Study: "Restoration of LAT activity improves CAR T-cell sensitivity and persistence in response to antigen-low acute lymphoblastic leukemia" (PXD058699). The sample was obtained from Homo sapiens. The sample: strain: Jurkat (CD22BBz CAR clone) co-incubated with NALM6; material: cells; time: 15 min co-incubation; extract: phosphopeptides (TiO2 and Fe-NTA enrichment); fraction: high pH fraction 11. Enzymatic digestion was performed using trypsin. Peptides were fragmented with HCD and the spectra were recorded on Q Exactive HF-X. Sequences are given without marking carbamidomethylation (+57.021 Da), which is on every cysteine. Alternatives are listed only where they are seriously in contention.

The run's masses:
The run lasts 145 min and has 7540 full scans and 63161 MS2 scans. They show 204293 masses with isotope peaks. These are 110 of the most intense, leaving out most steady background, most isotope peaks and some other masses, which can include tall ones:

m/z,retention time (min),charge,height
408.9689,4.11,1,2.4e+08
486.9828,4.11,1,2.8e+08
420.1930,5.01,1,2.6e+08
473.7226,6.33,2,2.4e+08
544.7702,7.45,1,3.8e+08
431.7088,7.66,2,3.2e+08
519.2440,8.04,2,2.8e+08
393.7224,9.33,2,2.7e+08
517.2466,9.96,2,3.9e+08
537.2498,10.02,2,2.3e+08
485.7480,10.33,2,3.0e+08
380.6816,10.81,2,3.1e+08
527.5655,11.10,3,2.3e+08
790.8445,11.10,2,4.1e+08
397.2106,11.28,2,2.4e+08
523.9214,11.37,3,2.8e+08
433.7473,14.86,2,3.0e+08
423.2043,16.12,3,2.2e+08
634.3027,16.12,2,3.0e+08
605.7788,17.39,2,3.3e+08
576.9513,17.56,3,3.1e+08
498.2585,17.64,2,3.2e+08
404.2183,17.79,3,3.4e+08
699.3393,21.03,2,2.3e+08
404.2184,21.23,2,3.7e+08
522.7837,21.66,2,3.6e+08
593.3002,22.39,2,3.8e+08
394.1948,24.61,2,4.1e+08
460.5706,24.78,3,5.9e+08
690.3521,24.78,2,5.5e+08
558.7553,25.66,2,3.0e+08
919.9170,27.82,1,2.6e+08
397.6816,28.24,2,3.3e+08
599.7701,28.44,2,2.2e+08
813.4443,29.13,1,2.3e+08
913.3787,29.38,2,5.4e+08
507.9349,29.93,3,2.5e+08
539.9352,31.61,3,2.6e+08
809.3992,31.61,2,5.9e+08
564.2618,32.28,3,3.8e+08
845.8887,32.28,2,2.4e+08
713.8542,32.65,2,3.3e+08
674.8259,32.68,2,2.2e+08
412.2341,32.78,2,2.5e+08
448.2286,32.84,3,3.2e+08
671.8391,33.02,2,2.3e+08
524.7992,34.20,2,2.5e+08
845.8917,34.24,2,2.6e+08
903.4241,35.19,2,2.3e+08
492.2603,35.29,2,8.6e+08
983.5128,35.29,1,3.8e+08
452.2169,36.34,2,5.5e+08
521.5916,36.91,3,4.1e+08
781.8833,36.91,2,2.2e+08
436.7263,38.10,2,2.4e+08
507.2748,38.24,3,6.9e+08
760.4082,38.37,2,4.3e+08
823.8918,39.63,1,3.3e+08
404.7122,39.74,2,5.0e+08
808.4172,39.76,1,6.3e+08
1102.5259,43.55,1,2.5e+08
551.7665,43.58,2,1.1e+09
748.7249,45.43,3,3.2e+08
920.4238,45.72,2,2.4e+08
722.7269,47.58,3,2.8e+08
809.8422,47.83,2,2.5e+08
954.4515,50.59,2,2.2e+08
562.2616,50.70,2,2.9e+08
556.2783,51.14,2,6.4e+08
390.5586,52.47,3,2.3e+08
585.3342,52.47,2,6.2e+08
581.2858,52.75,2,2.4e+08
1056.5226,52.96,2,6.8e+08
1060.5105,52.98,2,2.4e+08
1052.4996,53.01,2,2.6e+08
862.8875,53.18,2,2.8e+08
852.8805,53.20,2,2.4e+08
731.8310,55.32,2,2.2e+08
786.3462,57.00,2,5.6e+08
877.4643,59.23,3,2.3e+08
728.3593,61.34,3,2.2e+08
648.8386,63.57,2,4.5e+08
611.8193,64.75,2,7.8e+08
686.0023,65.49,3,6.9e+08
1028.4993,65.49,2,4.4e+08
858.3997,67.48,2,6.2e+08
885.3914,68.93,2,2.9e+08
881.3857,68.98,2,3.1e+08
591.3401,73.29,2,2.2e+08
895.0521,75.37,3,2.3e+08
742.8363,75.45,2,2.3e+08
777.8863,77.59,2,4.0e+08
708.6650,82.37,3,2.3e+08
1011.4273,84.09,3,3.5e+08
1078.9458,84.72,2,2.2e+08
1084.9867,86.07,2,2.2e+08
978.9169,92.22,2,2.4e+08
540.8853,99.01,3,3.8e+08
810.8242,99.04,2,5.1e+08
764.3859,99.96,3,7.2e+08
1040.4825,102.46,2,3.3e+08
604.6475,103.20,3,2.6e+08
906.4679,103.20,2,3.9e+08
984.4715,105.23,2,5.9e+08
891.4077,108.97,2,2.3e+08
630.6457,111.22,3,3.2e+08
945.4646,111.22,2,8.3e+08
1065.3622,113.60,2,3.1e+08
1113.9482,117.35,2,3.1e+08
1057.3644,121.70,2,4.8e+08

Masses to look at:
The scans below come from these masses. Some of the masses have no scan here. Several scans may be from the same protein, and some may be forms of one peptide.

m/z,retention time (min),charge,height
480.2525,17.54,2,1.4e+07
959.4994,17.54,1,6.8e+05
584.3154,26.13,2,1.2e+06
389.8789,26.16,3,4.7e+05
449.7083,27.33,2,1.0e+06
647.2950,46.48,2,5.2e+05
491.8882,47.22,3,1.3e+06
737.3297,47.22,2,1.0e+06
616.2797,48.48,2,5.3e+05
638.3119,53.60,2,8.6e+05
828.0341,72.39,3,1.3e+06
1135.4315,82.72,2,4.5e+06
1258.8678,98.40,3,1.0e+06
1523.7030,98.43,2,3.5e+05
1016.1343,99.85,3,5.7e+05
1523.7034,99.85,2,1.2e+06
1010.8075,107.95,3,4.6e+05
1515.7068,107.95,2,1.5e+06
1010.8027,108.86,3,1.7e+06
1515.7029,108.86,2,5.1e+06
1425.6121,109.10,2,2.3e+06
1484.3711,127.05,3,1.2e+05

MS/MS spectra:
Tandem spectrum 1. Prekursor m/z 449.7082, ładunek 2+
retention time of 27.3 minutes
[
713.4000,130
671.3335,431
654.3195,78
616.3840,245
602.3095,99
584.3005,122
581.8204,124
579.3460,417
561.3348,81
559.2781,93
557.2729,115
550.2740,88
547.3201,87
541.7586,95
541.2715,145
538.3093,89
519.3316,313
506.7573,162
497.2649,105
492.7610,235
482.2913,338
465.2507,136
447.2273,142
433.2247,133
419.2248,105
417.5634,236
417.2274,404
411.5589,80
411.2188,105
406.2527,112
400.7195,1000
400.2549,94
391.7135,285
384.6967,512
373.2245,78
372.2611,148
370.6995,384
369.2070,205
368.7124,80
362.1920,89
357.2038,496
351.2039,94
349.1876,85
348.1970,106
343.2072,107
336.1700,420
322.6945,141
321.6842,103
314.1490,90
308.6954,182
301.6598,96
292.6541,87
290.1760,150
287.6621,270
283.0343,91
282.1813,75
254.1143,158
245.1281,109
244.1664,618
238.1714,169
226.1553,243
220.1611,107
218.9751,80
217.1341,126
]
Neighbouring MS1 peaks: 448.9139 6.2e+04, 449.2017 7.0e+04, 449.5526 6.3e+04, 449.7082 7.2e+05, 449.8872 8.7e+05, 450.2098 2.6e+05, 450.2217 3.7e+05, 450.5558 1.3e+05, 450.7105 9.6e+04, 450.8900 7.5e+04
Sequence: DS[Phospho]PFKPK
Estimated confidence: 0.99
Protein: Retinoblastoma-binding protein 5 (RBBP5, Q15291)
Matched peaks: [(244.1664, "y2"), (372.2611, "y3"), (519.3316, "y4"), (616.3840, "y5"), (308.6954, "y5^2+"), (283.0343, "b2"), (226.1553, "y2-H2O"), (343.2072, "y6-H3PO4^2+"), (557.2729, "b5-H3PO4"), (400.7195, "precursor-H3PO4^2+"), (373.2245, "internal PFK")]

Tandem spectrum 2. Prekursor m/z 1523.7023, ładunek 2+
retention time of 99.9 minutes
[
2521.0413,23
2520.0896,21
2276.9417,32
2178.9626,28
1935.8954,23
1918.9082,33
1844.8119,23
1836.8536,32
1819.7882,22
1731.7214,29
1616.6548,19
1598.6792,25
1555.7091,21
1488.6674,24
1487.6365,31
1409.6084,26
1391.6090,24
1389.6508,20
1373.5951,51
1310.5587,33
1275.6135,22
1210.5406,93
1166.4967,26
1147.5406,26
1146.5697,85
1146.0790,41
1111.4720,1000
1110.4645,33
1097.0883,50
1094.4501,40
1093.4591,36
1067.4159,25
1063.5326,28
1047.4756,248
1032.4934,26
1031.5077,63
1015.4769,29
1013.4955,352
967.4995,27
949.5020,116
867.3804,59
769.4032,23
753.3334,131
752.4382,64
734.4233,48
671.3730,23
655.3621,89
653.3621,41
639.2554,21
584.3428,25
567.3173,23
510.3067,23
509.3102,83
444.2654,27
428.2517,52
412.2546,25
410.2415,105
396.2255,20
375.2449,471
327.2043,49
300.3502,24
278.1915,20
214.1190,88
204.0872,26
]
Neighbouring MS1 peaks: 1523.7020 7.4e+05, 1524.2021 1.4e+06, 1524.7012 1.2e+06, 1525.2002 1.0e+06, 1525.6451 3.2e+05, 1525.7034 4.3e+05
Sequence: NVLTVGSVSSEELDENYVPM[Oxidation]NPNS[Phospho]PPR[Label:13C(6)]
Estimated confidence: 0.99
Protein: GRB2-associated-binding protein 1 (GAB1, Q13480)
Matched peaks: [(278.1915, "y2"), (375.2449, "y3"), (753.3334, "y6"), (867.3804, "y7"), (1111.4720, "y9"), (1210.5406, "y10"), (1373.5951, "y11"), (1487.6365, "y12"), (1731.7214, "y14"), (1844.8119, "y15"), (2276.9417, "y19"), (2520.0896, "y22"), (214.1190, "b2"), (327.2043, "b3"), (428.2517, "b4"), (584.3428, "b6"), (671.3730, "b7"), (1836.8536, "b17"), (1935.8954, "b18"), (444.2654, "y4-H3PO4"), (639.2554, "y5-NH3"), (655.3621, "y6-H3PO4"), (769.4032, "y7-H3PO4"), (1013.4955, "y9-H3PO4"), (1047.4756, "y9-CH4SO"), (1093.4591, "y9-H2O"), (1094.4501, "y9-NH3"), (1275.6135, "y11-H3PO4"), (1389.6508, "y12-H3PO4"), (1598.6792, "y13-H2O"), (2178.9626, "y19-H3PO4"), (410.2415, "b4-H2O"), (509.3102, "b5-H2O"), (567.3173, "b6-NH3"), (653.3621, "b7-H2O"), (752.4382, "b8-H2O"), (1918.9082, "b18-NH3")]

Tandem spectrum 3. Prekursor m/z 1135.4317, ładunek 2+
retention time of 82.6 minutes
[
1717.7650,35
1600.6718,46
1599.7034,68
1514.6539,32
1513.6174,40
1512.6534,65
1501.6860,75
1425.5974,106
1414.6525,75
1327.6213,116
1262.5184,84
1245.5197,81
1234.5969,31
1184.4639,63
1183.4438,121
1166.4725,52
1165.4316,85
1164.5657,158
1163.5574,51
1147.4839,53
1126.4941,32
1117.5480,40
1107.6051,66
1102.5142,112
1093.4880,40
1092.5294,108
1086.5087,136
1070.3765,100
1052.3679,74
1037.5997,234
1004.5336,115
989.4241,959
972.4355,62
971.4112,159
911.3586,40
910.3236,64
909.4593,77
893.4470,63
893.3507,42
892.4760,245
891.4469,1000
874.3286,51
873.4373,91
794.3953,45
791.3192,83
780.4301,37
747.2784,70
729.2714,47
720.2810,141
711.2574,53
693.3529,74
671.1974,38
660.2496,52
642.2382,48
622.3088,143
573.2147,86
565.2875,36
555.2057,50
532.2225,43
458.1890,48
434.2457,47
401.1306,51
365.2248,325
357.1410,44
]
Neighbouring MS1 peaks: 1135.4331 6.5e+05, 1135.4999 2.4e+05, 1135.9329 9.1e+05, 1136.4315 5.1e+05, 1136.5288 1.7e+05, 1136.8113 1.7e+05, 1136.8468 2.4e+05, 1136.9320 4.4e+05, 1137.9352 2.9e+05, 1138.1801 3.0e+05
Sequence: TAS[Phospho]DTDSSYCIPTAGMS[Phospho]PSR[Label:13C(6)]
Estimated confidence: 0.50
Also possible: T[Phospho]ASDTDSSYCIPTAGMS[Phospho]PSR[Label:13C(6)], 0.35; TASDT[Phospho]DSSYCIPTAGMS[Phospho]PSR[Label:13C(6)], 0.10
Protein: GRB2-associated-binding protein 1 (GAB1, Q13480)
Matched peaks for the first candidate: [(365.2248, "y3"), (532.2225, "y4"), (720.2810, "y6"), (791.3192, "y7"), (989.4241, "y9"), (1102.5142, "y10"), (1262.5184, "y11"), (1425.5974, "y12"), (1512.6534, "y13"), (671.1974, "b6"), (434.2457, "y4-H3PO4"), (565.2875, "y5-H3PO4"), (622.3088, "y6-H3PO4"), (693.3529, "y7-H3PO4"), (794.3953, "y8-H3PO4"), (891.4469, "y9-H3PO4"), (971.4112, "y9-H2O"), (1004.5336, "y10-H3PO4"), (1164.5657, "y11-H3PO4"), (1245.5197, "y11-NH3"), (1327.6213, "y12-H3PO4"), (1414.6525, "y13-H3PO4"), (1501.6860, "y14-H3PO4"), (1717.7650, "y16-H3PO4"), (357.1410, "b4-H3PO4"), (458.1890, "b5-H3PO4"), (573.2147, "b6-H3PO4"), (660.2496, "b7-H3PO4"), (747.2784, "b8-H3PO4"), (1070.3765, "b10-H3PO4"), (1183.4438, "b11-H3PO4")]

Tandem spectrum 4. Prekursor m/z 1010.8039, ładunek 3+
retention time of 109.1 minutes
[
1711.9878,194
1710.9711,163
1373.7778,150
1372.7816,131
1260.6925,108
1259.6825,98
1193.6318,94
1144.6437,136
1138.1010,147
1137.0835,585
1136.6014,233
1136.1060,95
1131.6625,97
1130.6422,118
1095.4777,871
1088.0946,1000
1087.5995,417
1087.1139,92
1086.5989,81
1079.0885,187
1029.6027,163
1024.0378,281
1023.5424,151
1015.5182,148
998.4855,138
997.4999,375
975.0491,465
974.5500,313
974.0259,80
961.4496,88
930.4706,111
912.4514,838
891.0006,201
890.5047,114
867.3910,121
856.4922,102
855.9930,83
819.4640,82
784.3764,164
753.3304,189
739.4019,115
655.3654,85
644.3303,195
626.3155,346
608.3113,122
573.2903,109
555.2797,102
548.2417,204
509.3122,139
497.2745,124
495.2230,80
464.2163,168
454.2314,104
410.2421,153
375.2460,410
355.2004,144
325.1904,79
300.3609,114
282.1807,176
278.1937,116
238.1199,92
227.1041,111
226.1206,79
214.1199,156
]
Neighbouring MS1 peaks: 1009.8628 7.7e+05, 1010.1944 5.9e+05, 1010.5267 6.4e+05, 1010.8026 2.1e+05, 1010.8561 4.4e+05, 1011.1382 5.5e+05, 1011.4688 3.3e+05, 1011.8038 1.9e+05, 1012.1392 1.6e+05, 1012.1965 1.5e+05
Against scan 2, the neutral mass is about 16.00 Da lighter. Shared peaks include scan 2's b2, y2, y3, y6 and y7. Moved by the same mass: scan 2's y9 to 1095.4777.
Sequence: NVLTVGSVSSEELDENYVPMNPNS[Phospho]PPR[Label:13C(6)]
Estimated confidence: 0.60
Also possible: other, 0.40
Protein: GRB2-associated-binding protein 1 (GAB1, Q13480), if the peptide is right
Matched peaks: [(278.1937, "y2"), (375.2460, "y3"), (753.3304, "y6"), (867.3910, "y7"), (1095.4777, "y9"), (548.2417, "y9^2+"), (214.1199, "b2"), (655.3654, "y6-H3PO4"), (997.4999, "y9-H3PO4"), (410.2421, "b4-H2O"), (509.3122, "b5-H2O")]

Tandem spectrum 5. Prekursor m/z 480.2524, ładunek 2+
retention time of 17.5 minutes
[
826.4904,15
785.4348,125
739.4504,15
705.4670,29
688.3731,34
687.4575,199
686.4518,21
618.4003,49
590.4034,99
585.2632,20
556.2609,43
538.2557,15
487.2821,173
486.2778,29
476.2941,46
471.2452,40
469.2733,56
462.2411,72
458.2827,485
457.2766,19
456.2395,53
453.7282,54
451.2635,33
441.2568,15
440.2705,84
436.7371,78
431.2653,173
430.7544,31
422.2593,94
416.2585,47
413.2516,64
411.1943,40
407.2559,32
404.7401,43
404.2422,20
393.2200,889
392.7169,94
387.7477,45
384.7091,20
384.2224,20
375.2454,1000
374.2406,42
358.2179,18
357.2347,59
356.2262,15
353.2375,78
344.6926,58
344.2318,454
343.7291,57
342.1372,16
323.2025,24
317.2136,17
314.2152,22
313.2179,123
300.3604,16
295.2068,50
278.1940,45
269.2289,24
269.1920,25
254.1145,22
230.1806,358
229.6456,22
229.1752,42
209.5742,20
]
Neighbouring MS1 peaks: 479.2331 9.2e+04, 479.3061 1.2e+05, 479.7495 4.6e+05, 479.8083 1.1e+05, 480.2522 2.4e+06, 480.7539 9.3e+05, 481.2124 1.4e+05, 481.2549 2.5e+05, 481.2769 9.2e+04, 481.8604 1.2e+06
Sequence: SSPK[Label:2H(4)]T[Phospho]PPR[Label:13C(6)]
Estimated confidence: 0.99
Protein: GRB2-associated-binding protein 1 (GAB1, Q13480)
Matched peaks: [(278.1940, "y2"), (375.2454, "y3"), (556.2609, "y4"), (688.3731, "y5"), (344.6926, "y5^2+"), (785.4348, "y6"), (393.2200, "y6^2+"), (436.7371, "y7^2+"), (404.2422, "b4"), (585.2632, "b5"), (357.2347, "y3-H2O"), (358.2179, "y3-NH3"), (458.2827, "y4-H3PO4"), (538.2557, "y4-H2O"), (229.6456, "y4-H3PO4^2+"), (590.4034, "y5-H3PO4"), (687.4575, "y6-H3PO4"), (344.2318, "y6-H3PO4^2+"), (384.7091, "y6-NH3^2+"), (387.7477, "y7-H3PO4^2+"), (254.1145, "b3-H2O"), (487.2821, "b5-H3PO4"), (431.2653, "precursor-H3PO4^2+"), (471.2452, "precursor-H2O^2+"), (230.1806, "internal PK[Label:2H(4)]"), (317.2136, "internal SPK[Label:2H(4)]"), (411.1943, "internal PK[Label:2H(4)]T[Phospho]")]

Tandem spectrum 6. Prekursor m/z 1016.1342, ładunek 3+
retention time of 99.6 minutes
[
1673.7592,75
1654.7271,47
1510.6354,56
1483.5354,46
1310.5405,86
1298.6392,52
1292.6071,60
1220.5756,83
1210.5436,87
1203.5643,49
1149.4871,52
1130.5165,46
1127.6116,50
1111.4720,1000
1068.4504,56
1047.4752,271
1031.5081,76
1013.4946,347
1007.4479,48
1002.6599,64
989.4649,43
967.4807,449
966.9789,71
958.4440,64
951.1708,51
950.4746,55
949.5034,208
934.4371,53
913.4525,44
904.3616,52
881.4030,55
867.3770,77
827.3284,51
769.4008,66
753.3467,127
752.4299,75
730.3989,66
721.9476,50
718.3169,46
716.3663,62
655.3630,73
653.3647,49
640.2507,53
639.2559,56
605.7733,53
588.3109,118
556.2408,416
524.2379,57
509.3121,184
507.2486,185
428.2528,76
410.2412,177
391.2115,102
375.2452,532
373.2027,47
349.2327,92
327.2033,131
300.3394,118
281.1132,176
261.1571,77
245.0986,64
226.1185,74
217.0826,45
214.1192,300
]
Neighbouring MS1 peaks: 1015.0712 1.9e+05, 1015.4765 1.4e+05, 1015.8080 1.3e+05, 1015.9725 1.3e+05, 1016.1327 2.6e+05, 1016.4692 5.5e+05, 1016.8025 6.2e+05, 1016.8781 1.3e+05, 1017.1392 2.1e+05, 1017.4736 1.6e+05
The same neutral mass as scan 2, at another charge and at about the same time. Recurring here: scan 2's b2, b3, b4, y3, y6, y7, y9 and y10.
Sequence: NVLTVGSVSSEELDENYVPM[Oxidation]NPNS[Phospho]PPR[Label:13C(6)]
Estimated confidence: 0.90
Protein: GRB2-associated-binding protein 1 (GAB1, Q13480)
Matched peaks: [(375.2452, "y3"), (753.3467, "y6"), (867.3770, "y7"), (1111.4720, "y9"), (556.2408, "y9^2+"), (1210.5436, "y10"), (605.7733, "y10^2+"), (214.1192, "b2"), (327.2033, "b3"), (428.2528, "b4"), (524.2379, "y4-H2O"), (639.2559, "y5-NH3"), (655.3630, "y6-H3PO4"), (769.4008, "y7-H3PO4"), (1013.4946, "y9-H3PO4"), (1047.4752, "y9-CH4SO"), (507.2486, "y9-H3PO4^2+"), (410.2412, "b4-H2O"), (509.3121, "b5-H2O"), (653.3647, "b7-H2O"), (752.4299, "b8-H2O"), (1298.6392, "b13-NH3"), (217.0826, "internal SE")]

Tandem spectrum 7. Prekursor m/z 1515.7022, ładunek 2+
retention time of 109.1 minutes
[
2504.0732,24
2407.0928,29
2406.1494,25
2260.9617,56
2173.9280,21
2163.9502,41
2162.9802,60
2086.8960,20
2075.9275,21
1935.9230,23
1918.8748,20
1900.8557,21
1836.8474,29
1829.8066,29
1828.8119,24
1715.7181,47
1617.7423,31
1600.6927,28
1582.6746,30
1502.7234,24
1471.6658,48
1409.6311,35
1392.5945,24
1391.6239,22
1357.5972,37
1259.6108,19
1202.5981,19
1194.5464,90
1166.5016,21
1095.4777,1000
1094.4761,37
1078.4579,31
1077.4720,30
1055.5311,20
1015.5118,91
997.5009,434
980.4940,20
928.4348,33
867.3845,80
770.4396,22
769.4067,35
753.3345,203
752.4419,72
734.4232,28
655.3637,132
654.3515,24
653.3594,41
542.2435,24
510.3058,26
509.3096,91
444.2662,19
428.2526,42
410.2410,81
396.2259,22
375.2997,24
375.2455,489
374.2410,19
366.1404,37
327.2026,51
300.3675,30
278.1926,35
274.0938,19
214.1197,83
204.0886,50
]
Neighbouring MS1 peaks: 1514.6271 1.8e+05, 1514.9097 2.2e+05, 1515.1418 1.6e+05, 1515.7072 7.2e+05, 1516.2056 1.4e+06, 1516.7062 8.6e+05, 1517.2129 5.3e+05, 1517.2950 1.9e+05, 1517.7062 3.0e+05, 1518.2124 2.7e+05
Relative to scan 6, this peptide measures about 15.99 Da lighter. The peaks in common include that scan's b2, b3, b4, y3, y6 and y7. Moved by the same mass: scan 6's y9 to 1095.4777, y10 to 1194.5464.
Sequence: NVLTVGSVSSEELDENYVPMNPNS[Phospho]PPR[Label:13C(6)]
Estimated confidence: 0.99
Protein: GRB2-associated-binding protein 1 (GAB1, Q13480)
Matched peaks: [(278.1926, "y2"), (375.2455, "y3"), (542.2435, "y4"), (753.3345, "y6"), (867.3845, "y7"), (1095.4777, "y9"), (1194.5464, "y10"), (1357.5972, "y11"), (1471.6658, "y12"), (1600.6927, "y13"), (1715.7181, "y14"), (1828.8119, "y15"), (2086.8960, "y17"), (2173.9280, "y18"), (2260.9617, "y19"), (2504.0732, "y22"), (214.1197, "b2"), (327.2026, "b3"), (428.2526, "b4"), (770.4396, "b8"), (1202.5981, "b12"), (1836.8474, "b17"), (1935.9230, "b18"), (444.2662, "y4-H3PO4"), (655.3637, "y6-H3PO4"), (769.4067, "y7-H3PO4"), (997.5009, "y9-H3PO4"), (1077.4720, "y9-H2O"), (1078.4579, "y9-NH3"), (1502.7234, "y13-H3PO4"), (1582.6746, "y13-H2O"), (1617.7423, "y14-H3PO4"), (2075.9275, "y18-H3PO4"), (2162.9802, "y19-H3PO4"), (410.2410, "b4-H2O"), (509.3096, "b5-H2O"), (653.3594, "b7-H2O"), (654.3515, "b7-NH3"), (752.4419, "b8-H2O"), (1055.5311, "b11-H2O"), (1918.8748, "b18-NH3"), (1829.8066, "y15 M+1")]

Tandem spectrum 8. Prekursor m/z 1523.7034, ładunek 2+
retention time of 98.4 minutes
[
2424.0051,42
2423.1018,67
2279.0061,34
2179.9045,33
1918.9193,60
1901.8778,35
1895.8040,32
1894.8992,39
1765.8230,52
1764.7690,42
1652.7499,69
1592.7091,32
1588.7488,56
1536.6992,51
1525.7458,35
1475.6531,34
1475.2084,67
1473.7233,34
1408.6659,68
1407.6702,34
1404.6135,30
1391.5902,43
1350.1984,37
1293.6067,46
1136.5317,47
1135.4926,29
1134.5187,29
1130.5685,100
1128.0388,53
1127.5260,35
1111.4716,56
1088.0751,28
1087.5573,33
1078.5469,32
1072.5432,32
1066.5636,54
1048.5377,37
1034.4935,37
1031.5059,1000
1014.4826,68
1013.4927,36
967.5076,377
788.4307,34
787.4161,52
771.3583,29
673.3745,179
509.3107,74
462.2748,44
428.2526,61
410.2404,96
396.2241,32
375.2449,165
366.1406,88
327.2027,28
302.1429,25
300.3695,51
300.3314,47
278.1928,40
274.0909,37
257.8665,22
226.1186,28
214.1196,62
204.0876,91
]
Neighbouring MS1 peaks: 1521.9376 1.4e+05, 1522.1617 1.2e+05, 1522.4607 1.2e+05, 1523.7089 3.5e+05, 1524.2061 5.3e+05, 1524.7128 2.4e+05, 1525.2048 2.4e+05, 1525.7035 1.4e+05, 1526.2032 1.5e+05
Sequence: NVLTVGS[Phospho]VSSEELDENYVPM[Oxidation]NPNSPPR[Label:13C(6)]
Estimated confidence: 0.45
Also possible: NVLTVGSVS[Phospho]SEELDENYVPM[Oxidation]NPNSPPR[Label:13C(6)], 0.25; NVLTVGSVSS[Phospho]EELDENYVPM[Oxidation]NPNSPPR[Label:13C(6)], 0.15
Protein: GRB2-associated-binding protein 1 (GAB1, Q13480)
Matched peaks for the first candidate: [(278.1928, "y2"), (375.2449, "y3"), (462.2748, "y4"), (673.3745, "y6"), (787.4161, "y7"), (1031.5059, "y9"), (1130.5685, "y10"), (1407.6702, "y12"), (1536.6992, "y13"), (214.1196, "b2"), (327.2027, "b3"), (428.2526, "b4"), (967.5076, "y9-CH4SO"), (1013.4927, "y9-H2O"), (1014.4826, "y9-NH3"), (2279.0061, "y20-NH3"), (410.2404, "b4-H2O"), (509.3107, "b5-H2O"), (1135.4926, "b11-H2O")]

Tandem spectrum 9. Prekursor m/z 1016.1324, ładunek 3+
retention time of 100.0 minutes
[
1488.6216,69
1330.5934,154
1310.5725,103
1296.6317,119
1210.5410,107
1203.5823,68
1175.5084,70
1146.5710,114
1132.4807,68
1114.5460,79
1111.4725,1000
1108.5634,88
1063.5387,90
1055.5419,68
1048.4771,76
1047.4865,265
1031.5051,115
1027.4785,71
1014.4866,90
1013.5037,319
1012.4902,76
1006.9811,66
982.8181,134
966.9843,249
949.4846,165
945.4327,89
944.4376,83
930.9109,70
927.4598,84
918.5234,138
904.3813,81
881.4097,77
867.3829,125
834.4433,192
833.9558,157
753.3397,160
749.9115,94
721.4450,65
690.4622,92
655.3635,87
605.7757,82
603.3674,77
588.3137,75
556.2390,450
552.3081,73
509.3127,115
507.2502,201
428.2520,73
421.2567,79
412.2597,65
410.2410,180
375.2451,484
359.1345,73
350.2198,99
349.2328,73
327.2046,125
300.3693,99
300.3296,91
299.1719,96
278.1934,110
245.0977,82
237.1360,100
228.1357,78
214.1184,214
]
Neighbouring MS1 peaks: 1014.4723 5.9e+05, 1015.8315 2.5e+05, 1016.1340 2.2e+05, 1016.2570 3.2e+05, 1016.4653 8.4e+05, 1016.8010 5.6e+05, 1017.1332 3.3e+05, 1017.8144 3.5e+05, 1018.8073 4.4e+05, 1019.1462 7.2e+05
Same precursor as scan 6 and at about the same time. Shared peaks include scan 6's b4, y3, y6, y7, y9, y9^2+, y10 and y10^2+.
Sequence: NVLTVGSVSSEELDENYVPM[Oxidation]NPNS[Phospho]PPR[Label:13C(6)]
Estimated confidence: 0.90
Protein: GRB2-associated-binding protein 1 (GAB1, Q13480)
Matched peaks: [(278.1934, "y2"), (375.2451, "y3"), (753.3397, "y6"), (867.3829, "y7"), (1111.4725, "y9"), (556.2390, "y9^2+"), (1210.5410, "y10"), (605.7757, "y10^2+"), (214.1184, "b2"), (327.2046, "b3"), (428.2520, "b4"), (655.3635, "y6-H3PO4"), (1013.5037, "y9-H3PO4"), (507.2502, "y9-H3PO4^2+"), (410.2410, "b4-H2O"), (509.3127, "b5-H2O"), (1055.5419, "b11-H2O"), (245.0977, "internal PM[Oxidation]")]

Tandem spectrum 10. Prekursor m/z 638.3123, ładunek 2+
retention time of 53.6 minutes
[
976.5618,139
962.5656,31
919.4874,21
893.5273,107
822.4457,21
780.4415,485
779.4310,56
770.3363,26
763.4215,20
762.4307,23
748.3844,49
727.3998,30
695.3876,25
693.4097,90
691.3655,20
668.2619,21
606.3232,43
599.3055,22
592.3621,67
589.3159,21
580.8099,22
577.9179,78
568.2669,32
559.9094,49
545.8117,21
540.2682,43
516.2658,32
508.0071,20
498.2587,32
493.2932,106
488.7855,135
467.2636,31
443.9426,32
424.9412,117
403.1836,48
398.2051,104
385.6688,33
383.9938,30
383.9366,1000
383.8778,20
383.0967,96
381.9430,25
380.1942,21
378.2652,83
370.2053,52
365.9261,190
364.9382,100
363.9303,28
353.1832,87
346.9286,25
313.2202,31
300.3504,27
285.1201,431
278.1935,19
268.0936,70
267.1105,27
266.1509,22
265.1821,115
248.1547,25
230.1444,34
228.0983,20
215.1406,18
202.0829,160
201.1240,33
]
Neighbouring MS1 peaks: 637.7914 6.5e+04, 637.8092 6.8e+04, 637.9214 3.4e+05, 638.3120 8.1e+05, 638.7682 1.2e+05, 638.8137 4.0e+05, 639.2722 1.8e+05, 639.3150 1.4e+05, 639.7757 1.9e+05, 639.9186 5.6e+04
Sequence: SNT[Phospho]ISTVDLNK[Label:2H(4)]
Estimated confidence: 0.99
Protein: GRB2-associated-binding protein 1 (GAB1, Q13480)
Matched peaks: [(265.1821, "y2"), (378.2652, "y3"), (493.2932, "y4"), (592.3621, "y5"), (693.4097, "y6"), (780.4415, "y7"), (893.5273, "y8"), (202.0829, "b2"), (383.0967, "b3"), (248.1547, "y2-NH3"), (762.4307, "y7-H2O"), (763.4215, "y7-NH3"), (976.5618, "y9-H3PO4"), (488.7855, "y9-H3PO4^2+"), (545.8117, "y10-H3PO4^2+"), (285.1201, "b3-H3PO4"), (398.2051, "b4-H3PO4"), (201.1240, "internal IS"), (403.1836, "internal STVD")]

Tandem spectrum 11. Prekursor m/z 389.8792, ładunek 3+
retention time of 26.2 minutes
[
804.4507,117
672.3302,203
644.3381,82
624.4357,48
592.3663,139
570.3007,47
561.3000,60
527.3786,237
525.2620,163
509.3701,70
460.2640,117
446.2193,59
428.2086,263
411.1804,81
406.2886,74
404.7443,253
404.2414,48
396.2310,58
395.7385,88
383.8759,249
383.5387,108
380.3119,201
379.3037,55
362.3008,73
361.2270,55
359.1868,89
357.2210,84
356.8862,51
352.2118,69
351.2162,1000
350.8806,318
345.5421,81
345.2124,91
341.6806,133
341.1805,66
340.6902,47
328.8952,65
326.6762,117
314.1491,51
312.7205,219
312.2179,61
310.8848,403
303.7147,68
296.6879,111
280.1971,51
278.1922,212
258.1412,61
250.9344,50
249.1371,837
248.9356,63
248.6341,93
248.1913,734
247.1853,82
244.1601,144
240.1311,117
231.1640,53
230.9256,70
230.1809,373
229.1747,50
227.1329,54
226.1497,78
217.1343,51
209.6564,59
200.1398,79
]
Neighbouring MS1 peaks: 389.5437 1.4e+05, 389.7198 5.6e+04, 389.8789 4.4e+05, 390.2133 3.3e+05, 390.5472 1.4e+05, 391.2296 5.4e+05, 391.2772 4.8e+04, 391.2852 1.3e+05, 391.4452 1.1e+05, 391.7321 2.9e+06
Sequence: EK[Label:2H(4)]DS[Phospho]PFK[Label:2H(4)]PK[Label:2H(4)]
Estimated confidence: 0.99
Protein: Retinoblastoma-binding protein 5 (RBBP5, Q15291)
Matched peaks: [(248.1913, "y2"), (380.3119, "y3"), (527.3786, "y4"), (624.4357, "y5"), (312.7205, "y5^2+"), (230.1809, "y2-H2O"), (231.1640, "y2-NH3"), (362.3008, "y3-H2O"), (509.3701, "y4-H2O"), (404.7443, "y7-H3PO4^2+"), (244.1601, "b2-H2O"), (359.1868, "b3-H2O"), (446.2193, "b4-H3PO4"), (460.2640, "b8-H3PO4^2+"), (357.2210, "precursor-H3PO4^3+"), (383.8759, "precursor-H2O^3+")]

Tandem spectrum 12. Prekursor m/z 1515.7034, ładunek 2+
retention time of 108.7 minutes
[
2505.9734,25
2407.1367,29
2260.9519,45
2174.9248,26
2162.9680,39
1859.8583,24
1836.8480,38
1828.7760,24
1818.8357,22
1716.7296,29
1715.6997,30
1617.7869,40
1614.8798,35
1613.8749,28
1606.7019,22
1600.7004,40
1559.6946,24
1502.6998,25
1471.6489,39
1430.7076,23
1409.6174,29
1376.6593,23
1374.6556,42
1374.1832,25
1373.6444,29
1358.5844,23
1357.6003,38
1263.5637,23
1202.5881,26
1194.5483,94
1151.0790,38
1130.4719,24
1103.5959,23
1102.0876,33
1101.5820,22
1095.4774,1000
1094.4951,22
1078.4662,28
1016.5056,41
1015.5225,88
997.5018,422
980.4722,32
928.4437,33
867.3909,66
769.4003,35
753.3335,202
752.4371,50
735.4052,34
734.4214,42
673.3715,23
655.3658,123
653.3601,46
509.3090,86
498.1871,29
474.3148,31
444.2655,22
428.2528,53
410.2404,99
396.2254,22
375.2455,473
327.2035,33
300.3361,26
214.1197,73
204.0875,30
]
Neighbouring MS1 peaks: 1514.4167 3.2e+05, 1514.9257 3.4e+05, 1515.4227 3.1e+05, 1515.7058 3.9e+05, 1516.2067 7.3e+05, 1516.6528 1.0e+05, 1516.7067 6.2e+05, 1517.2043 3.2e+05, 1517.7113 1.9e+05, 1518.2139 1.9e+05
The same precursor as scan 7 and at about the same time. Shared peaks include scan 7's y9, y10, y11, y12, y13, y14, y15 and y19.
Sequence: NVLTVGSVSSEELDENYVPMNPNS[Phospho]PPR[Label:13C(6)]
Estimated confidence: 0.99
Protein: GRB2-associated-binding protein 1 (GAB1, Q13480)
Matched peaks: [(375.2455, "y3"), (753.3335, "y6"), (867.3909, "y7"), (1095.4774, "y9"), (1194.5483, "y10"), (1357.6003, "y11"), (1471.6489, "y12"), (1600.7004, "y13"), (1715.6997, "y14"), (1828.7760, "y15"), (2260.9519, "y19"), (214.1197, "b2"), (327.2035, "b3"), (428.2528, "b4"), (1202.5881, "b12"), (1430.7076, "b14"), (1836.8480, "b17"), (444.2655, "y4-H3PO4"), (655.3658, "y6-H3PO4"), (769.4003, "y7-H3PO4"), (997.5018, "y9-H3PO4"), (1078.4662, "y9-NH3"), (1502.6998, "y13-H3PO4"), (1859.8583, "y16-H3PO4"), (2162.9680, "y19-H3PO4"), (410.2404, "b4-H2O"), (509.3090, "b5-H2O"), (653.3601, "b7-H2O"), (752.4371, "b8-H2O"), (1818.8357, "b17-H2O")]

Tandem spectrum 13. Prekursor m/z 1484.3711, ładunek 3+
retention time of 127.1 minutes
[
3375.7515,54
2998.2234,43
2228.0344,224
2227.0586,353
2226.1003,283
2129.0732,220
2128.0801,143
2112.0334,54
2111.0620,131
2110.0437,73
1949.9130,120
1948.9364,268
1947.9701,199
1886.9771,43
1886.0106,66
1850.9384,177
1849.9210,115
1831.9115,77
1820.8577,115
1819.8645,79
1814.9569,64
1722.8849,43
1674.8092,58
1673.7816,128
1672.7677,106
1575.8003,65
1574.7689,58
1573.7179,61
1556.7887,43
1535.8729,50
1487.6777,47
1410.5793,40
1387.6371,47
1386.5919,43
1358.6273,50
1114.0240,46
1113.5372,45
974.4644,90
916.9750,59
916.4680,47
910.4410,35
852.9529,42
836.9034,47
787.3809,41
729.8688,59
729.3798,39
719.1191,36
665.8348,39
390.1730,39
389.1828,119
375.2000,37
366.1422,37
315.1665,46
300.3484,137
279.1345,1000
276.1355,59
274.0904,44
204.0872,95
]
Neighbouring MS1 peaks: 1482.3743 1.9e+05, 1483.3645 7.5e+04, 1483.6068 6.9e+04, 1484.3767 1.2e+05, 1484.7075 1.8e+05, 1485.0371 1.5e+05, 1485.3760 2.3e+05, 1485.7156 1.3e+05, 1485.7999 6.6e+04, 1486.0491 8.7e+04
Sequence: no reliable match

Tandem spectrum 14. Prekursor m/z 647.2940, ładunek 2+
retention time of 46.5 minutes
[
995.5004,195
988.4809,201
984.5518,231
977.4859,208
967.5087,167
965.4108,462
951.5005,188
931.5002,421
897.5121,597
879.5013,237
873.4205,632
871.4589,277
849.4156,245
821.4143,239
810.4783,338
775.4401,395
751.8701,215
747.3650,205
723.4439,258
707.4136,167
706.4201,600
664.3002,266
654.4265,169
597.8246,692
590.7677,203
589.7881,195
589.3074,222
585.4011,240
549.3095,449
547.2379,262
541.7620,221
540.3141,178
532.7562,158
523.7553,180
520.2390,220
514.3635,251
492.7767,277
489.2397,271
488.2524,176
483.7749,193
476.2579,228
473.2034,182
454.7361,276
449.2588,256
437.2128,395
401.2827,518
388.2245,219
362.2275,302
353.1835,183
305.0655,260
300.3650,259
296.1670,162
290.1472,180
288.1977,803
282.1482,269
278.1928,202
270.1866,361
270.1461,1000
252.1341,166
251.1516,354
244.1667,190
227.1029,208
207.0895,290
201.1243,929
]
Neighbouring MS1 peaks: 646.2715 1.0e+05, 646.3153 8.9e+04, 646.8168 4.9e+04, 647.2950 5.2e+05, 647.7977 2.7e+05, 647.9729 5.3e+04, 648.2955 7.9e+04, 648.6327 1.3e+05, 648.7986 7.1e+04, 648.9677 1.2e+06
Sequence: LSSSS[Phospho]S[Phospho]ALLHK[Label:2H(4)]
Estimated confidence: 0.60
Also possible: LSSS[Phospho]SS[Phospho]ALLHK[Label:2H(4)], 0.20; LSS[Phospho]SSS[Phospho]ALLHK[Label:2H(4)], 0.10
Protein: 1-phosphatidylinositol 4,5-bisphosphate phosphodiesterase eta-1 (PLCH1, Q4KWH8)
Matched peaks for the first candidate: [(288.1977, "y2"), (401.2827, "y3"), (514.3635, "y4"), (585.4011, "y5"), (547.2379, "y9^2+"), (201.1243, "b2"), (270.1866, "y2-H2O"), (654.4265, "y6-H3PO4"), (454.7361, "y8-H3PO4^2+"), (541.7620, "y10-H3PO4^2+"), (270.1461, "b3-H2O")]

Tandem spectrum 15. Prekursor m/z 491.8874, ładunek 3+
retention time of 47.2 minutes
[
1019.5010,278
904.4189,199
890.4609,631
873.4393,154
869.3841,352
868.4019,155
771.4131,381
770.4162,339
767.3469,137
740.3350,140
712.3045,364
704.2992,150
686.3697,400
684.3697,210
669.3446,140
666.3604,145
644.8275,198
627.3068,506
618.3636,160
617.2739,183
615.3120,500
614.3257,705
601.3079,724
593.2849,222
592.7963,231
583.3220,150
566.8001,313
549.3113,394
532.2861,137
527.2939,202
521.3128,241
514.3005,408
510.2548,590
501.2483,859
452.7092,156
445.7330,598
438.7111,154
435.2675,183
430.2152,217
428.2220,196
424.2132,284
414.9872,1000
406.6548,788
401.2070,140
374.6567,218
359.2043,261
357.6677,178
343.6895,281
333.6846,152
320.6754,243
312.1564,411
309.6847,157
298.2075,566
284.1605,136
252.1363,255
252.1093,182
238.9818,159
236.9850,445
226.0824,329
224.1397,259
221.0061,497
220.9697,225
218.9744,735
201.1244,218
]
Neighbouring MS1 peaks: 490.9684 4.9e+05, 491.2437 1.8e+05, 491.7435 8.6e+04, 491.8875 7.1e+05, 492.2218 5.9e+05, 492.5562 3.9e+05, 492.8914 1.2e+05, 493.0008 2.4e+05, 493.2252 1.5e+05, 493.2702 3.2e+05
Sequence: SSS[Phospho]LEGFHNHFK[Label:2H(4)]
Estimated confidence: 0.85
Also possible: SS[Phospho]SLEGFHNHFK[Label:2H(4)], 0.10
Protein: GRB2-associated-binding protein 1 (GAB1, Q13480)
Matched peaks for the first candidate: [(298.2075, "y2"), (435.2675, "y3"), (549.3113, "y4"), (686.3697, "y5"), (343.6895, "y5^2+"), (890.4609, "y7"), (445.7330, "y7^2+"), (1019.5010, "y8"), (510.2548, "y8^2+"), (566.8001, "y9^2+"), (532.2861, "y4-NH3"), (669.3446, "y5-NH3"), (873.4393, "y7-NH3"), (501.2483, "y8-H2O^2+"), (601.3079, "y10-H3PO4^2+"), (644.8275, "y11-H3PO4^2+")]

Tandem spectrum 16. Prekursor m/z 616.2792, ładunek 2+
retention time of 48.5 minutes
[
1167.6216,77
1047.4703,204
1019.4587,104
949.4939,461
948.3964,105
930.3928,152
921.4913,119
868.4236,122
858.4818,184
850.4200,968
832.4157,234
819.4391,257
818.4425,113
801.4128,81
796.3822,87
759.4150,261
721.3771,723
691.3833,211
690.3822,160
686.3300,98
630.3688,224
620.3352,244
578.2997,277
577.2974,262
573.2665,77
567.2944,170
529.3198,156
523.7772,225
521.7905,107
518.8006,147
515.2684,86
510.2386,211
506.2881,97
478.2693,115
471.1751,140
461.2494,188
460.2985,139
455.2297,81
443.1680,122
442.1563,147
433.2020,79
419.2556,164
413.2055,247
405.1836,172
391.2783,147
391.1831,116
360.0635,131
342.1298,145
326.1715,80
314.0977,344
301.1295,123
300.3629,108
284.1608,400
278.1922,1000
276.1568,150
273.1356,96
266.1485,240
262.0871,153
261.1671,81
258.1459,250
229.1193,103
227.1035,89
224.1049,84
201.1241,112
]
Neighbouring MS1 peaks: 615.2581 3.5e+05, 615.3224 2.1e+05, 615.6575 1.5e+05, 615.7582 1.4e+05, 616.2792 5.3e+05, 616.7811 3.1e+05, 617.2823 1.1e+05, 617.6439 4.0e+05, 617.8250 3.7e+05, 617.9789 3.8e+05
Sequence: SPVETCS[Phospho]IPR[Label:13C(6)]
Estimated confidence: 0.99
Protein: GRB2-associated-binding protein 1 (GAB1, Q13480)
Matched peaks: [(278.1922, "y2"), (391.2783, "y3"), (948.3964, "y7"), (1047.4703, "y8"), (284.1608, "b3"), (413.2055, "b4"), (261.1671, "y2-NH3"), (460.2985, "y4-H3PO4"), (620.3352, "y5-H3PO4"), (721.3771, "y6-H3PO4"), (850.4200, "y7-H3PO4"), (930.3928, "y7-H2O"), (949.4939, "y8-H3PO4"), (523.7772, "y9-H3PO4^2+"), (266.1485, "b3-H2O"), (567.2944, "precursor-H3PO4^2+"), (201.1241, "internal VE-CO"), (229.1193, "internal VE"), (262.0871, "internal TC"), (326.1715, "internal PVE")]

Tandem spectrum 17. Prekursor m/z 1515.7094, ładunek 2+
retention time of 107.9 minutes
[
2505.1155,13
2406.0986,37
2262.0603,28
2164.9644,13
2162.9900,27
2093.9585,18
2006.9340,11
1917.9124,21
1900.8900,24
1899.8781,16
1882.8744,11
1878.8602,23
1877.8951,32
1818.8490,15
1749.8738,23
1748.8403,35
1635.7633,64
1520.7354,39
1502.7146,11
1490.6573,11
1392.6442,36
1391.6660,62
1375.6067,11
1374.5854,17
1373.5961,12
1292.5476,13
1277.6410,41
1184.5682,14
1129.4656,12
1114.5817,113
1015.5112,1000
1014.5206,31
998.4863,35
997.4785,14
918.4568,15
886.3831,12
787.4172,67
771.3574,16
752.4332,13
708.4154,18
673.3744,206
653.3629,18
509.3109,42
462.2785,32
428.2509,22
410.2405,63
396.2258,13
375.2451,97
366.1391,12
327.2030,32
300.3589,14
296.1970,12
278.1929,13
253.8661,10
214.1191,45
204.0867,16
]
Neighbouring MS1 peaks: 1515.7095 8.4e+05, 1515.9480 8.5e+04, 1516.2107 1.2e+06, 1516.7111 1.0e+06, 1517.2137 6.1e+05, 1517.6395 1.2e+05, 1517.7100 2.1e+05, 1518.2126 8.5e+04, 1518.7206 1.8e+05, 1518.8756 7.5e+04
Same precursor as scan 12. A modification may sit on another residue here, which would move the fragments between the two sites. The peaks in common include that scan's b2, b3, b4 and y3.
Sequence: NVLTVGSVS[Phospho]SEELDENYVPMNPNSPPR[Label:13C(6)]
Estimated confidence: 0.55
Also possible: NVLTVGS[Phospho]VSSEELDENYVPMNPNSPPR[Label:13C(6)], 0.30; NVLTVGSVSS[Phospho]EELDENYVPMNPNSPPR[Label:13C(6)], 0.05
Protein: GRB2-associated-binding protein 1 (GAB1, Q13480)
Matched peaks for the first candidate: [(278.1929, "y2"), (375.2451, "y3"), (462.2785, "y4"), (673.3744, "y6"), (787.4172, "y7"), (918.4568, "y8"), (1015.5112, "y9"), (1114.5817, "y10"), (1277.6410, "y11"), (1520.7354, "y13"), (1635.7633, "y14"), (1748.8403, "y15"), (1877.8951, "y16"), (2006.9340, "y17"), (2093.9585, "y18"), (214.1191, "b2"), (327.2030, "b3"), (428.2509, "b4"), (998.4863, "y9-NH3"), (1502.7146, "y13-H2O"), (2162.9900, "y19-H3PO4"), (2262.0603, "y20-H3PO4"), (2406.0986, "y22-H3PO4"), (410.2405, "b4-H2O"), (509.3109, "b5-H2O"), (653.3629, "b7-H2O"), (752.4332, "b8-H2O"), (1818.8490, "b17-H3PO4"), (1917.9124, "b18-H3PO4")]

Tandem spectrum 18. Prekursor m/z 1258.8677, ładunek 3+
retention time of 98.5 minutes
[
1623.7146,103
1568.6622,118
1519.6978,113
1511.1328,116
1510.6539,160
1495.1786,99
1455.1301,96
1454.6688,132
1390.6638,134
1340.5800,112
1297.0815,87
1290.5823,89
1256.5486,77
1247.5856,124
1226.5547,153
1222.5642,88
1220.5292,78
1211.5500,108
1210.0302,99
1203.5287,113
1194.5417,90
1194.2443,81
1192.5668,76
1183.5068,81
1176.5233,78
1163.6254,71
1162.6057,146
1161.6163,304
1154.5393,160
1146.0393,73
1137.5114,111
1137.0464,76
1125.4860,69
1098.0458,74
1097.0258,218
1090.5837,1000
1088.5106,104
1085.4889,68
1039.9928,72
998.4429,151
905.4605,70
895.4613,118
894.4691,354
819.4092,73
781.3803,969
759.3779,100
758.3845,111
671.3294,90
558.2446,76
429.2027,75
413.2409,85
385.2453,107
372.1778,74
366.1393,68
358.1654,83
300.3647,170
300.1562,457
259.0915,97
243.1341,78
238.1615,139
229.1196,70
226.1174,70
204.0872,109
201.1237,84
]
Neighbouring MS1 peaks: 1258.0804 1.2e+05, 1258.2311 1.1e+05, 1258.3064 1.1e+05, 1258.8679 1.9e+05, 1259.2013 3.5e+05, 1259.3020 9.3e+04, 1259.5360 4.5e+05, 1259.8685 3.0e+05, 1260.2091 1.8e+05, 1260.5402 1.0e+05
Sequence: LADLEEES[Phospho]ESWDNS[Phospho]EAEEEEK[Label:2H(4)]APVLPESTEGR[Label:13C(6)]
Estimated confidence: 0.70
Also possible: LADLEEESES[Phospho]WDNS[Phospho]EAEEEEK[Label:2H(4)]APVLPESTEGR[Label:13C(6)], 0.20
Protein: Folliculin (FLCN, Q8NFG4)
Matched peaks for the first candidate: [(238.1615, "y2"), (781.3803, "y7"), (894.4691, "y8"), (1090.5837, "y10"), (1161.6163, "y11"), (905.4605, "y16^2+"), (1146.0393, "y20^2+"), (1203.5287, "y21^2+"), (300.1562, "b3"), (413.2409, "b4"), (671.3294, "b6"), (226.1174, "y4-NH3^2+"), (1097.0258, "y20-H3PO4^2+"), (1137.5114, "y20-NH3^2+"), (1154.5393, "y21-H3PO4^2+"), (1194.5417, "y21-H2O^2+"), (1247.5856, "y22-H3PO4^2+"), (998.4429, "b9-H3PO4"), (385.2453, "a4"), (201.1237, "internal DL-CO"), (229.1196, "internal DL"), (243.1341, "internal LE"), (259.0915, "internal EE"), (372.1778, "internal LEE"), (429.2027, "internal ADLE")]

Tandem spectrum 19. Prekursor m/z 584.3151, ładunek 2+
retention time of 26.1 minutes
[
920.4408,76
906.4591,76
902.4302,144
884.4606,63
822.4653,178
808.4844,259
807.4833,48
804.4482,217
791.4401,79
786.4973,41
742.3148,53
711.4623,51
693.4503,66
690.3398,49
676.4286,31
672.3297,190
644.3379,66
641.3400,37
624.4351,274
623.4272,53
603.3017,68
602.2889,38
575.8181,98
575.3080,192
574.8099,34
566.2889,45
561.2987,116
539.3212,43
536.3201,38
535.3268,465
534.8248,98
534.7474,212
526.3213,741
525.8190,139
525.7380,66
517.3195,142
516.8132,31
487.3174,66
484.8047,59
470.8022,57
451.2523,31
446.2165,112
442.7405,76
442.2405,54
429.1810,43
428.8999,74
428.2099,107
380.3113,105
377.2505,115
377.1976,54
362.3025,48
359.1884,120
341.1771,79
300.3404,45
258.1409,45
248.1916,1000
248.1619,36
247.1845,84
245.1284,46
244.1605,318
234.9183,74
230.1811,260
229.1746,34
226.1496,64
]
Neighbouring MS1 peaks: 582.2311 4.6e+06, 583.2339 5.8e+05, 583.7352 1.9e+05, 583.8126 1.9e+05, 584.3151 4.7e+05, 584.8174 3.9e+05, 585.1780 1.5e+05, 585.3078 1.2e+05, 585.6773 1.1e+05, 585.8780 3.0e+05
The same neutral mass as scan 11, in a different charge state and at about the same time. Recurring here: scan 11's y2, y3 and y5.
Sequence: EK[Label:2H(4)]DS[Phospho]PFK[Label:2H(4)]PK[Label:2H(4)]
Estimated confidence: 0.99
Protein: Retinoblastoma-binding protein 5 (RBBP5, Q15291)
Matched peaks: [(248.1916, "y2"), (380.3113, "y3"), (624.4351, "y5"), (791.4401, "y6"), (906.4591, "y7"), (377.1976, "b3"), (920.4408, "b7"), (230.1811, "y2-H2O"), (362.3025, "y3-H2O"), (693.4503, "y6-H3PO4"), (808.4844, "y7-H3PO4"), (470.8022, "y8-H3PO4^2+"), (244.1605, "b2-H2O"), (359.1884, "b3-H2O"), (446.2165, "b4-H3PO4"), (690.3398, "b6-H3PO4"), (822.4653, "b7-H3PO4"), (902.4302, "b7-H2O"), (535.3268, "precursor-H3PO4^2+"), (575.3080, "precursor-H2O^2+"), (245.1284, "internal PF"), (377.2505, "internal PFK[Label:2H(4)]")]

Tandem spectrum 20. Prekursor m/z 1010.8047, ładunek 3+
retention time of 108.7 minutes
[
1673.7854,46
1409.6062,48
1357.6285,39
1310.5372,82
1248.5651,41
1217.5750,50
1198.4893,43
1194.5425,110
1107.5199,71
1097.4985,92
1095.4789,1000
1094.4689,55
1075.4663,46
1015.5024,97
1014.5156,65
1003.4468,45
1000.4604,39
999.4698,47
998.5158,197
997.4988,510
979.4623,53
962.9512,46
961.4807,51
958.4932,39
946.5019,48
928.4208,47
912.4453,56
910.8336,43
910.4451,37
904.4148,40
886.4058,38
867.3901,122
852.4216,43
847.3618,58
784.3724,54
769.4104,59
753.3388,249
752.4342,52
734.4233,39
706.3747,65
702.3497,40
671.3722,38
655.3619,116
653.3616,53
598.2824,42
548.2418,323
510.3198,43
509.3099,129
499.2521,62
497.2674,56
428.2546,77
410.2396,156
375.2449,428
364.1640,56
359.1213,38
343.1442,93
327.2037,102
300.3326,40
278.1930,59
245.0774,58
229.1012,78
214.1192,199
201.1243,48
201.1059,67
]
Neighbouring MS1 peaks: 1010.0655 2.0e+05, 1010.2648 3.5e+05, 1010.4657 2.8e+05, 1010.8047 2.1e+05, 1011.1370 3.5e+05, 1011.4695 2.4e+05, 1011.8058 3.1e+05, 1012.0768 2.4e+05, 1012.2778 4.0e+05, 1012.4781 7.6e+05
The same neutral mass as scan 12, at another charge and at about the same time. The peaks in common include scan 12's b3, b4, y3, y6, y7, y9, y10 and y11.
Sequence: NVLTVGSVSSEELDENYVPMNPNS[Phospho]PPR[Label:13C(6)]
Estimated confidence: 0.90
Protein: GRB2-associated-binding protein 1 (GAB1, Q13480)
Matched peaks: [(278.1930, "y2"), (375.2449, "y3"), (753.3388, "y6"), (867.3901, "y7"), (1095.4789, "y9"), (548.2418, "y9^2+"), (1194.5425, "y10"), (1357.6285, "y11"), (214.1192, "b2"), (327.2037, "b3"), (428.2546, "b4"), (671.3722, "b7"), (1673.7854, "b16"), (655.3619, "y6-H3PO4"), (769.4104, "y7-H3PO4"), (997.4988, "y9-H3PO4"), (499.2521, "y9-H3PO4^2+"), (410.2396, "b4-H2O"), (509.3099, "b5-H2O"), (653.3616, "b7-H2O"), (752.4342, "b8-H2O"), (201.1059, "internal PM-CO"), (201.1243, "internal TV"), (229.1012, "internal PM"), (245.0774, "internal DE"), (343.1442, "internal PMN"), (359.1213, "internal DEN")]

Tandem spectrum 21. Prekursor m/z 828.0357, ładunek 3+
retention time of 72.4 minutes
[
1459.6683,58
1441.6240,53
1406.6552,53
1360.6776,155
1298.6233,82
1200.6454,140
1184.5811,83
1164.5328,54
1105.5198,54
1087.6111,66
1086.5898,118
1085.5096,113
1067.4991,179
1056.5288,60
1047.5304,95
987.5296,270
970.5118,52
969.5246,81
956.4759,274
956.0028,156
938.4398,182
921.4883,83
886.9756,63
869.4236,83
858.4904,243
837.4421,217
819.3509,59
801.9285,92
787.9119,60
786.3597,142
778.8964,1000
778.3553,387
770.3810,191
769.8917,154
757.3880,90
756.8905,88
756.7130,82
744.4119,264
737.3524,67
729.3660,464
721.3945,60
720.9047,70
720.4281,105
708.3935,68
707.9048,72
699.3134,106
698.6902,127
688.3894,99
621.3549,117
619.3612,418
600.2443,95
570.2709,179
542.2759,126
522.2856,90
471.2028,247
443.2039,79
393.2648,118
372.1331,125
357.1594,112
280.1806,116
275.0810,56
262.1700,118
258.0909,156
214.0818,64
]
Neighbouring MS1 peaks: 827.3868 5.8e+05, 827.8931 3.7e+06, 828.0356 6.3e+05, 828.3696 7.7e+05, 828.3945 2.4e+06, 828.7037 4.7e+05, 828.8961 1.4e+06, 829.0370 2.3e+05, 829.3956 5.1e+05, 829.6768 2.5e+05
Sequence: S[Phospho]SGSGSS[Phospho]VADER[Label:13C(6)]VDYVVVDQQK[Label:2H(4)]
Estimated confidence: 0.25
Also possible: SSGS[Phospho]GSS[Phospho]VADER[Label:13C(6)]VDYVVVDQQK[Label:2H(4)], 0.20; SSGSGS[Phospho]S[Phospho]VADER[Label:13C(6)]VDYVVVDQQK[Label:2H(4)], 0.15; SS[Phospho]GSGSS[Phospho]VADER[Label:13C(6)]VDYVVVDQQK[Label:2H(4)], 0.10; other, 0.30
Protein: GRB2-associated-binding protein 1 (GAB1, Q13480), if the peptide is right
Matched peaks for the first candidate: [(522.2856, "y4"), (621.3549, "y5"), (720.4281, "y6"), (744.4119, "y12^2+"), (801.9285, "y13^2+"), (837.4421, "y14^2+"), (886.9756, "y15^2+"), (262.1700, "y2-NH3"), (921.4883, "y16-H3PO4^2+"), (1105.5198, "y20-H2O^2+"), (214.0818, "b3-H3PO4")]

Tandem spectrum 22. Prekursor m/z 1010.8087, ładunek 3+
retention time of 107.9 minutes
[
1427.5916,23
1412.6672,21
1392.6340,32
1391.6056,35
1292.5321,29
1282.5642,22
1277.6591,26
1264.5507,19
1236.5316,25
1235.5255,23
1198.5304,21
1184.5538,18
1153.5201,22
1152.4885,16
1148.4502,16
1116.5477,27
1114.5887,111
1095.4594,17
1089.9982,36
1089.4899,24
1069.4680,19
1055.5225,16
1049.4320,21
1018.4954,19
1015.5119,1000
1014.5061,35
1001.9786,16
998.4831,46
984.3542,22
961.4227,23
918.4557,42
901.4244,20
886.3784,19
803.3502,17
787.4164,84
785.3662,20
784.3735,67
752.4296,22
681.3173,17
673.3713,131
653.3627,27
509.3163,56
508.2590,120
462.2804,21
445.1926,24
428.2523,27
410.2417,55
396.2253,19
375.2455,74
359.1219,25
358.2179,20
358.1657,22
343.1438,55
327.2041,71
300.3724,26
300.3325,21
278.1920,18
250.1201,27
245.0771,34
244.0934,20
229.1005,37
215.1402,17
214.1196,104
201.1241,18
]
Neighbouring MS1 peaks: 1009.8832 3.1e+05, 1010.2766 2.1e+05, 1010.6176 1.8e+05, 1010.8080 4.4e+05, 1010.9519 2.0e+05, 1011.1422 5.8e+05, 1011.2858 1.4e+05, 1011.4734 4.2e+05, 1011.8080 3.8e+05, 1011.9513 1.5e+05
Sequence: NVLTVGS[Phospho]VSSEELDENYVPMNPNSPPR[Label:13C(6)]
Estimated confidence: 0.45
Also possible: NVLTVGSVS[Phospho]SEELDENYVPMNPNSPPR[Label:13C(6)], 0.25; NVLTVGSVSS[Phospho]EELDENYVPMNPNSPPR[Label:13C(6)], 0.15
Protein: GRB2-associated-binding protein 1 (GAB1, Q13480)
Matched peaks for the first candidate: [(278.1920, "y2"), (375.2455, "y3"), (462.2804, "y4"), (673.3713, "y6"), (787.4164, "y7"), (918.4557, "y8"), (1015.5119, "y9"), (508.2590, "y9^2+"), (1114.5887, "y10"), (1277.6591, "y11"), (214.1196, "b2"), (327.2041, "b3"), (428.2523, "b4"), (1153.5201, "b11"), (1282.5642, "b12"), (358.2179, "y3-NH3"), (901.4244, "y8-NH3"), (998.4831, "y9-NH3"), (410.2417, "b4-H2O"), (509.3163, "b5-H2O"), (653.3627, "b7-H3PO4"), (752.4296, "b8-H3PO4"), (1264.5507, "b12-H2O"), (201.1241, "internal TV"), (215.1402, "internal LT"), (229.1005, "internal PM"), (244.0934, "internal EN"), (245.0771, "internal DE"), (343.1438, "internal PMN"), (359.1219, "internal DEN")]

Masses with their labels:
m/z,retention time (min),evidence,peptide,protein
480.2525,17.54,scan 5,SSPK[Label:2H(4)]T[Phospho]PPR[Label:13C(6)],GAB1
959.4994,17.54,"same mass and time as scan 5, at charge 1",SSPK[Label:2H(4)]T[Phospho]PPR[Label:13C(6)],GAB1
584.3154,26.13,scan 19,EK[Label:2H(4)]DS[Phospho]PFK[Label:2H(4)]PK[Label:2H(4)],RBBP5
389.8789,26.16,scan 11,EK[Label:2H(4)]DS[Phospho]PFK[Label:2H(4)]PK[Label:2H(4)],RBBP5
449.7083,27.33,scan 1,DS[Phospho]PFKPK,RBBP5
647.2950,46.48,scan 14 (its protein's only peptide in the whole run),LSSSS[Phospho]S[Phospho]ALLHK[Label:2H(4)] (site uncertain),PLCH1 (rests on one peptide)
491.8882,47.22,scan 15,SSS[Phospho]LEGFHNHFK[Label:2H(4)] (site uncertain),GAB1
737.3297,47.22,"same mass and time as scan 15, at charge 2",SSS[Phospho]LEGFHNHFK[Label:2H(4)] (site uncertain),GAB1
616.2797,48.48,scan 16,SPVETCS[Phospho]IPR[Label:13C(6)],GAB1
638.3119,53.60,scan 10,SNT[Phospho]ISTVDLNK[Label:2H(4)],GAB1
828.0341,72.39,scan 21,S[Phospho]SGSGSS[Phospho]VADER[Label:13C(6)]VDYVVVDQQK[Label:2H(4)] (only a guess),"GAB1, if the peptide is right"
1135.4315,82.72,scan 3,TAS[Phospho]DTDSSYCIPTAGMS[Phospho]PSR[Label:13C(6)] (site uncertain),GAB1
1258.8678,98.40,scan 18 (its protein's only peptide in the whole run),LADLEEES[Phospho]ESWDNS[Phospho]EAEEEEK[Label:2H(4)]APVLPESTEGR[Label:13C(6)] (site uncertain),FLCN (rests on one peptide)
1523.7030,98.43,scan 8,NVLTVGS[Phospho]VSSEELDENYVPM[Oxidation]NPNSPPR[Label:13C(6)] (site uncertain),GAB1
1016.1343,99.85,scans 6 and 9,NVLTVGSVSSEELDENYVPM[Oxidation]NPNS[Phospho]PPR[Label:13C(6)],GAB1
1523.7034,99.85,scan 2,NVLTVGSVSSEELDENYVPM[Oxidation]NPNS[Phospho]PPR[Label:13C(6)],GAB1
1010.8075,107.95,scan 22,NVLTVGS[Phospho]VSSEELDENYVPMNPNSPPR[Label:13C(6)] (site uncertain),GAB1
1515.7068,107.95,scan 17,NVLTVGSVS[Phospho]SEELDENYVPMNPNSPPR[Label:13C(6)] (site uncertain),GAB1
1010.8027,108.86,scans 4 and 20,NVLTVGSVSSEELDENYVPMNPNS[Phospho]PPR[Label:13C(6)],GAB1
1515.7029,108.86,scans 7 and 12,NVLTVGSVSSEELDENYVPMNPNS[Phospho]PPR[Label:13C(6)],GAB1
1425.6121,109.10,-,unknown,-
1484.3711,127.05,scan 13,unknown,-

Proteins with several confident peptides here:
- Scans 1, 11 and 19: 2 peptides of Retinoblastoma-binding protein 5 (RBBP5, Q15291). These scans cover residues 494-502 of its 538 residues.
- Scans 2, 3, 5, 6, 7, 8, 9, 10, 12, 15, 16, 17, 20 and 22: 6 peptides of GRB2-associated-binding protein 1 (GAB1, Q13480). These scans cover residues 355-395, 417-428, 431-457 and 499-506 of its 694 residues. Scans 4 and 21 may belong here too.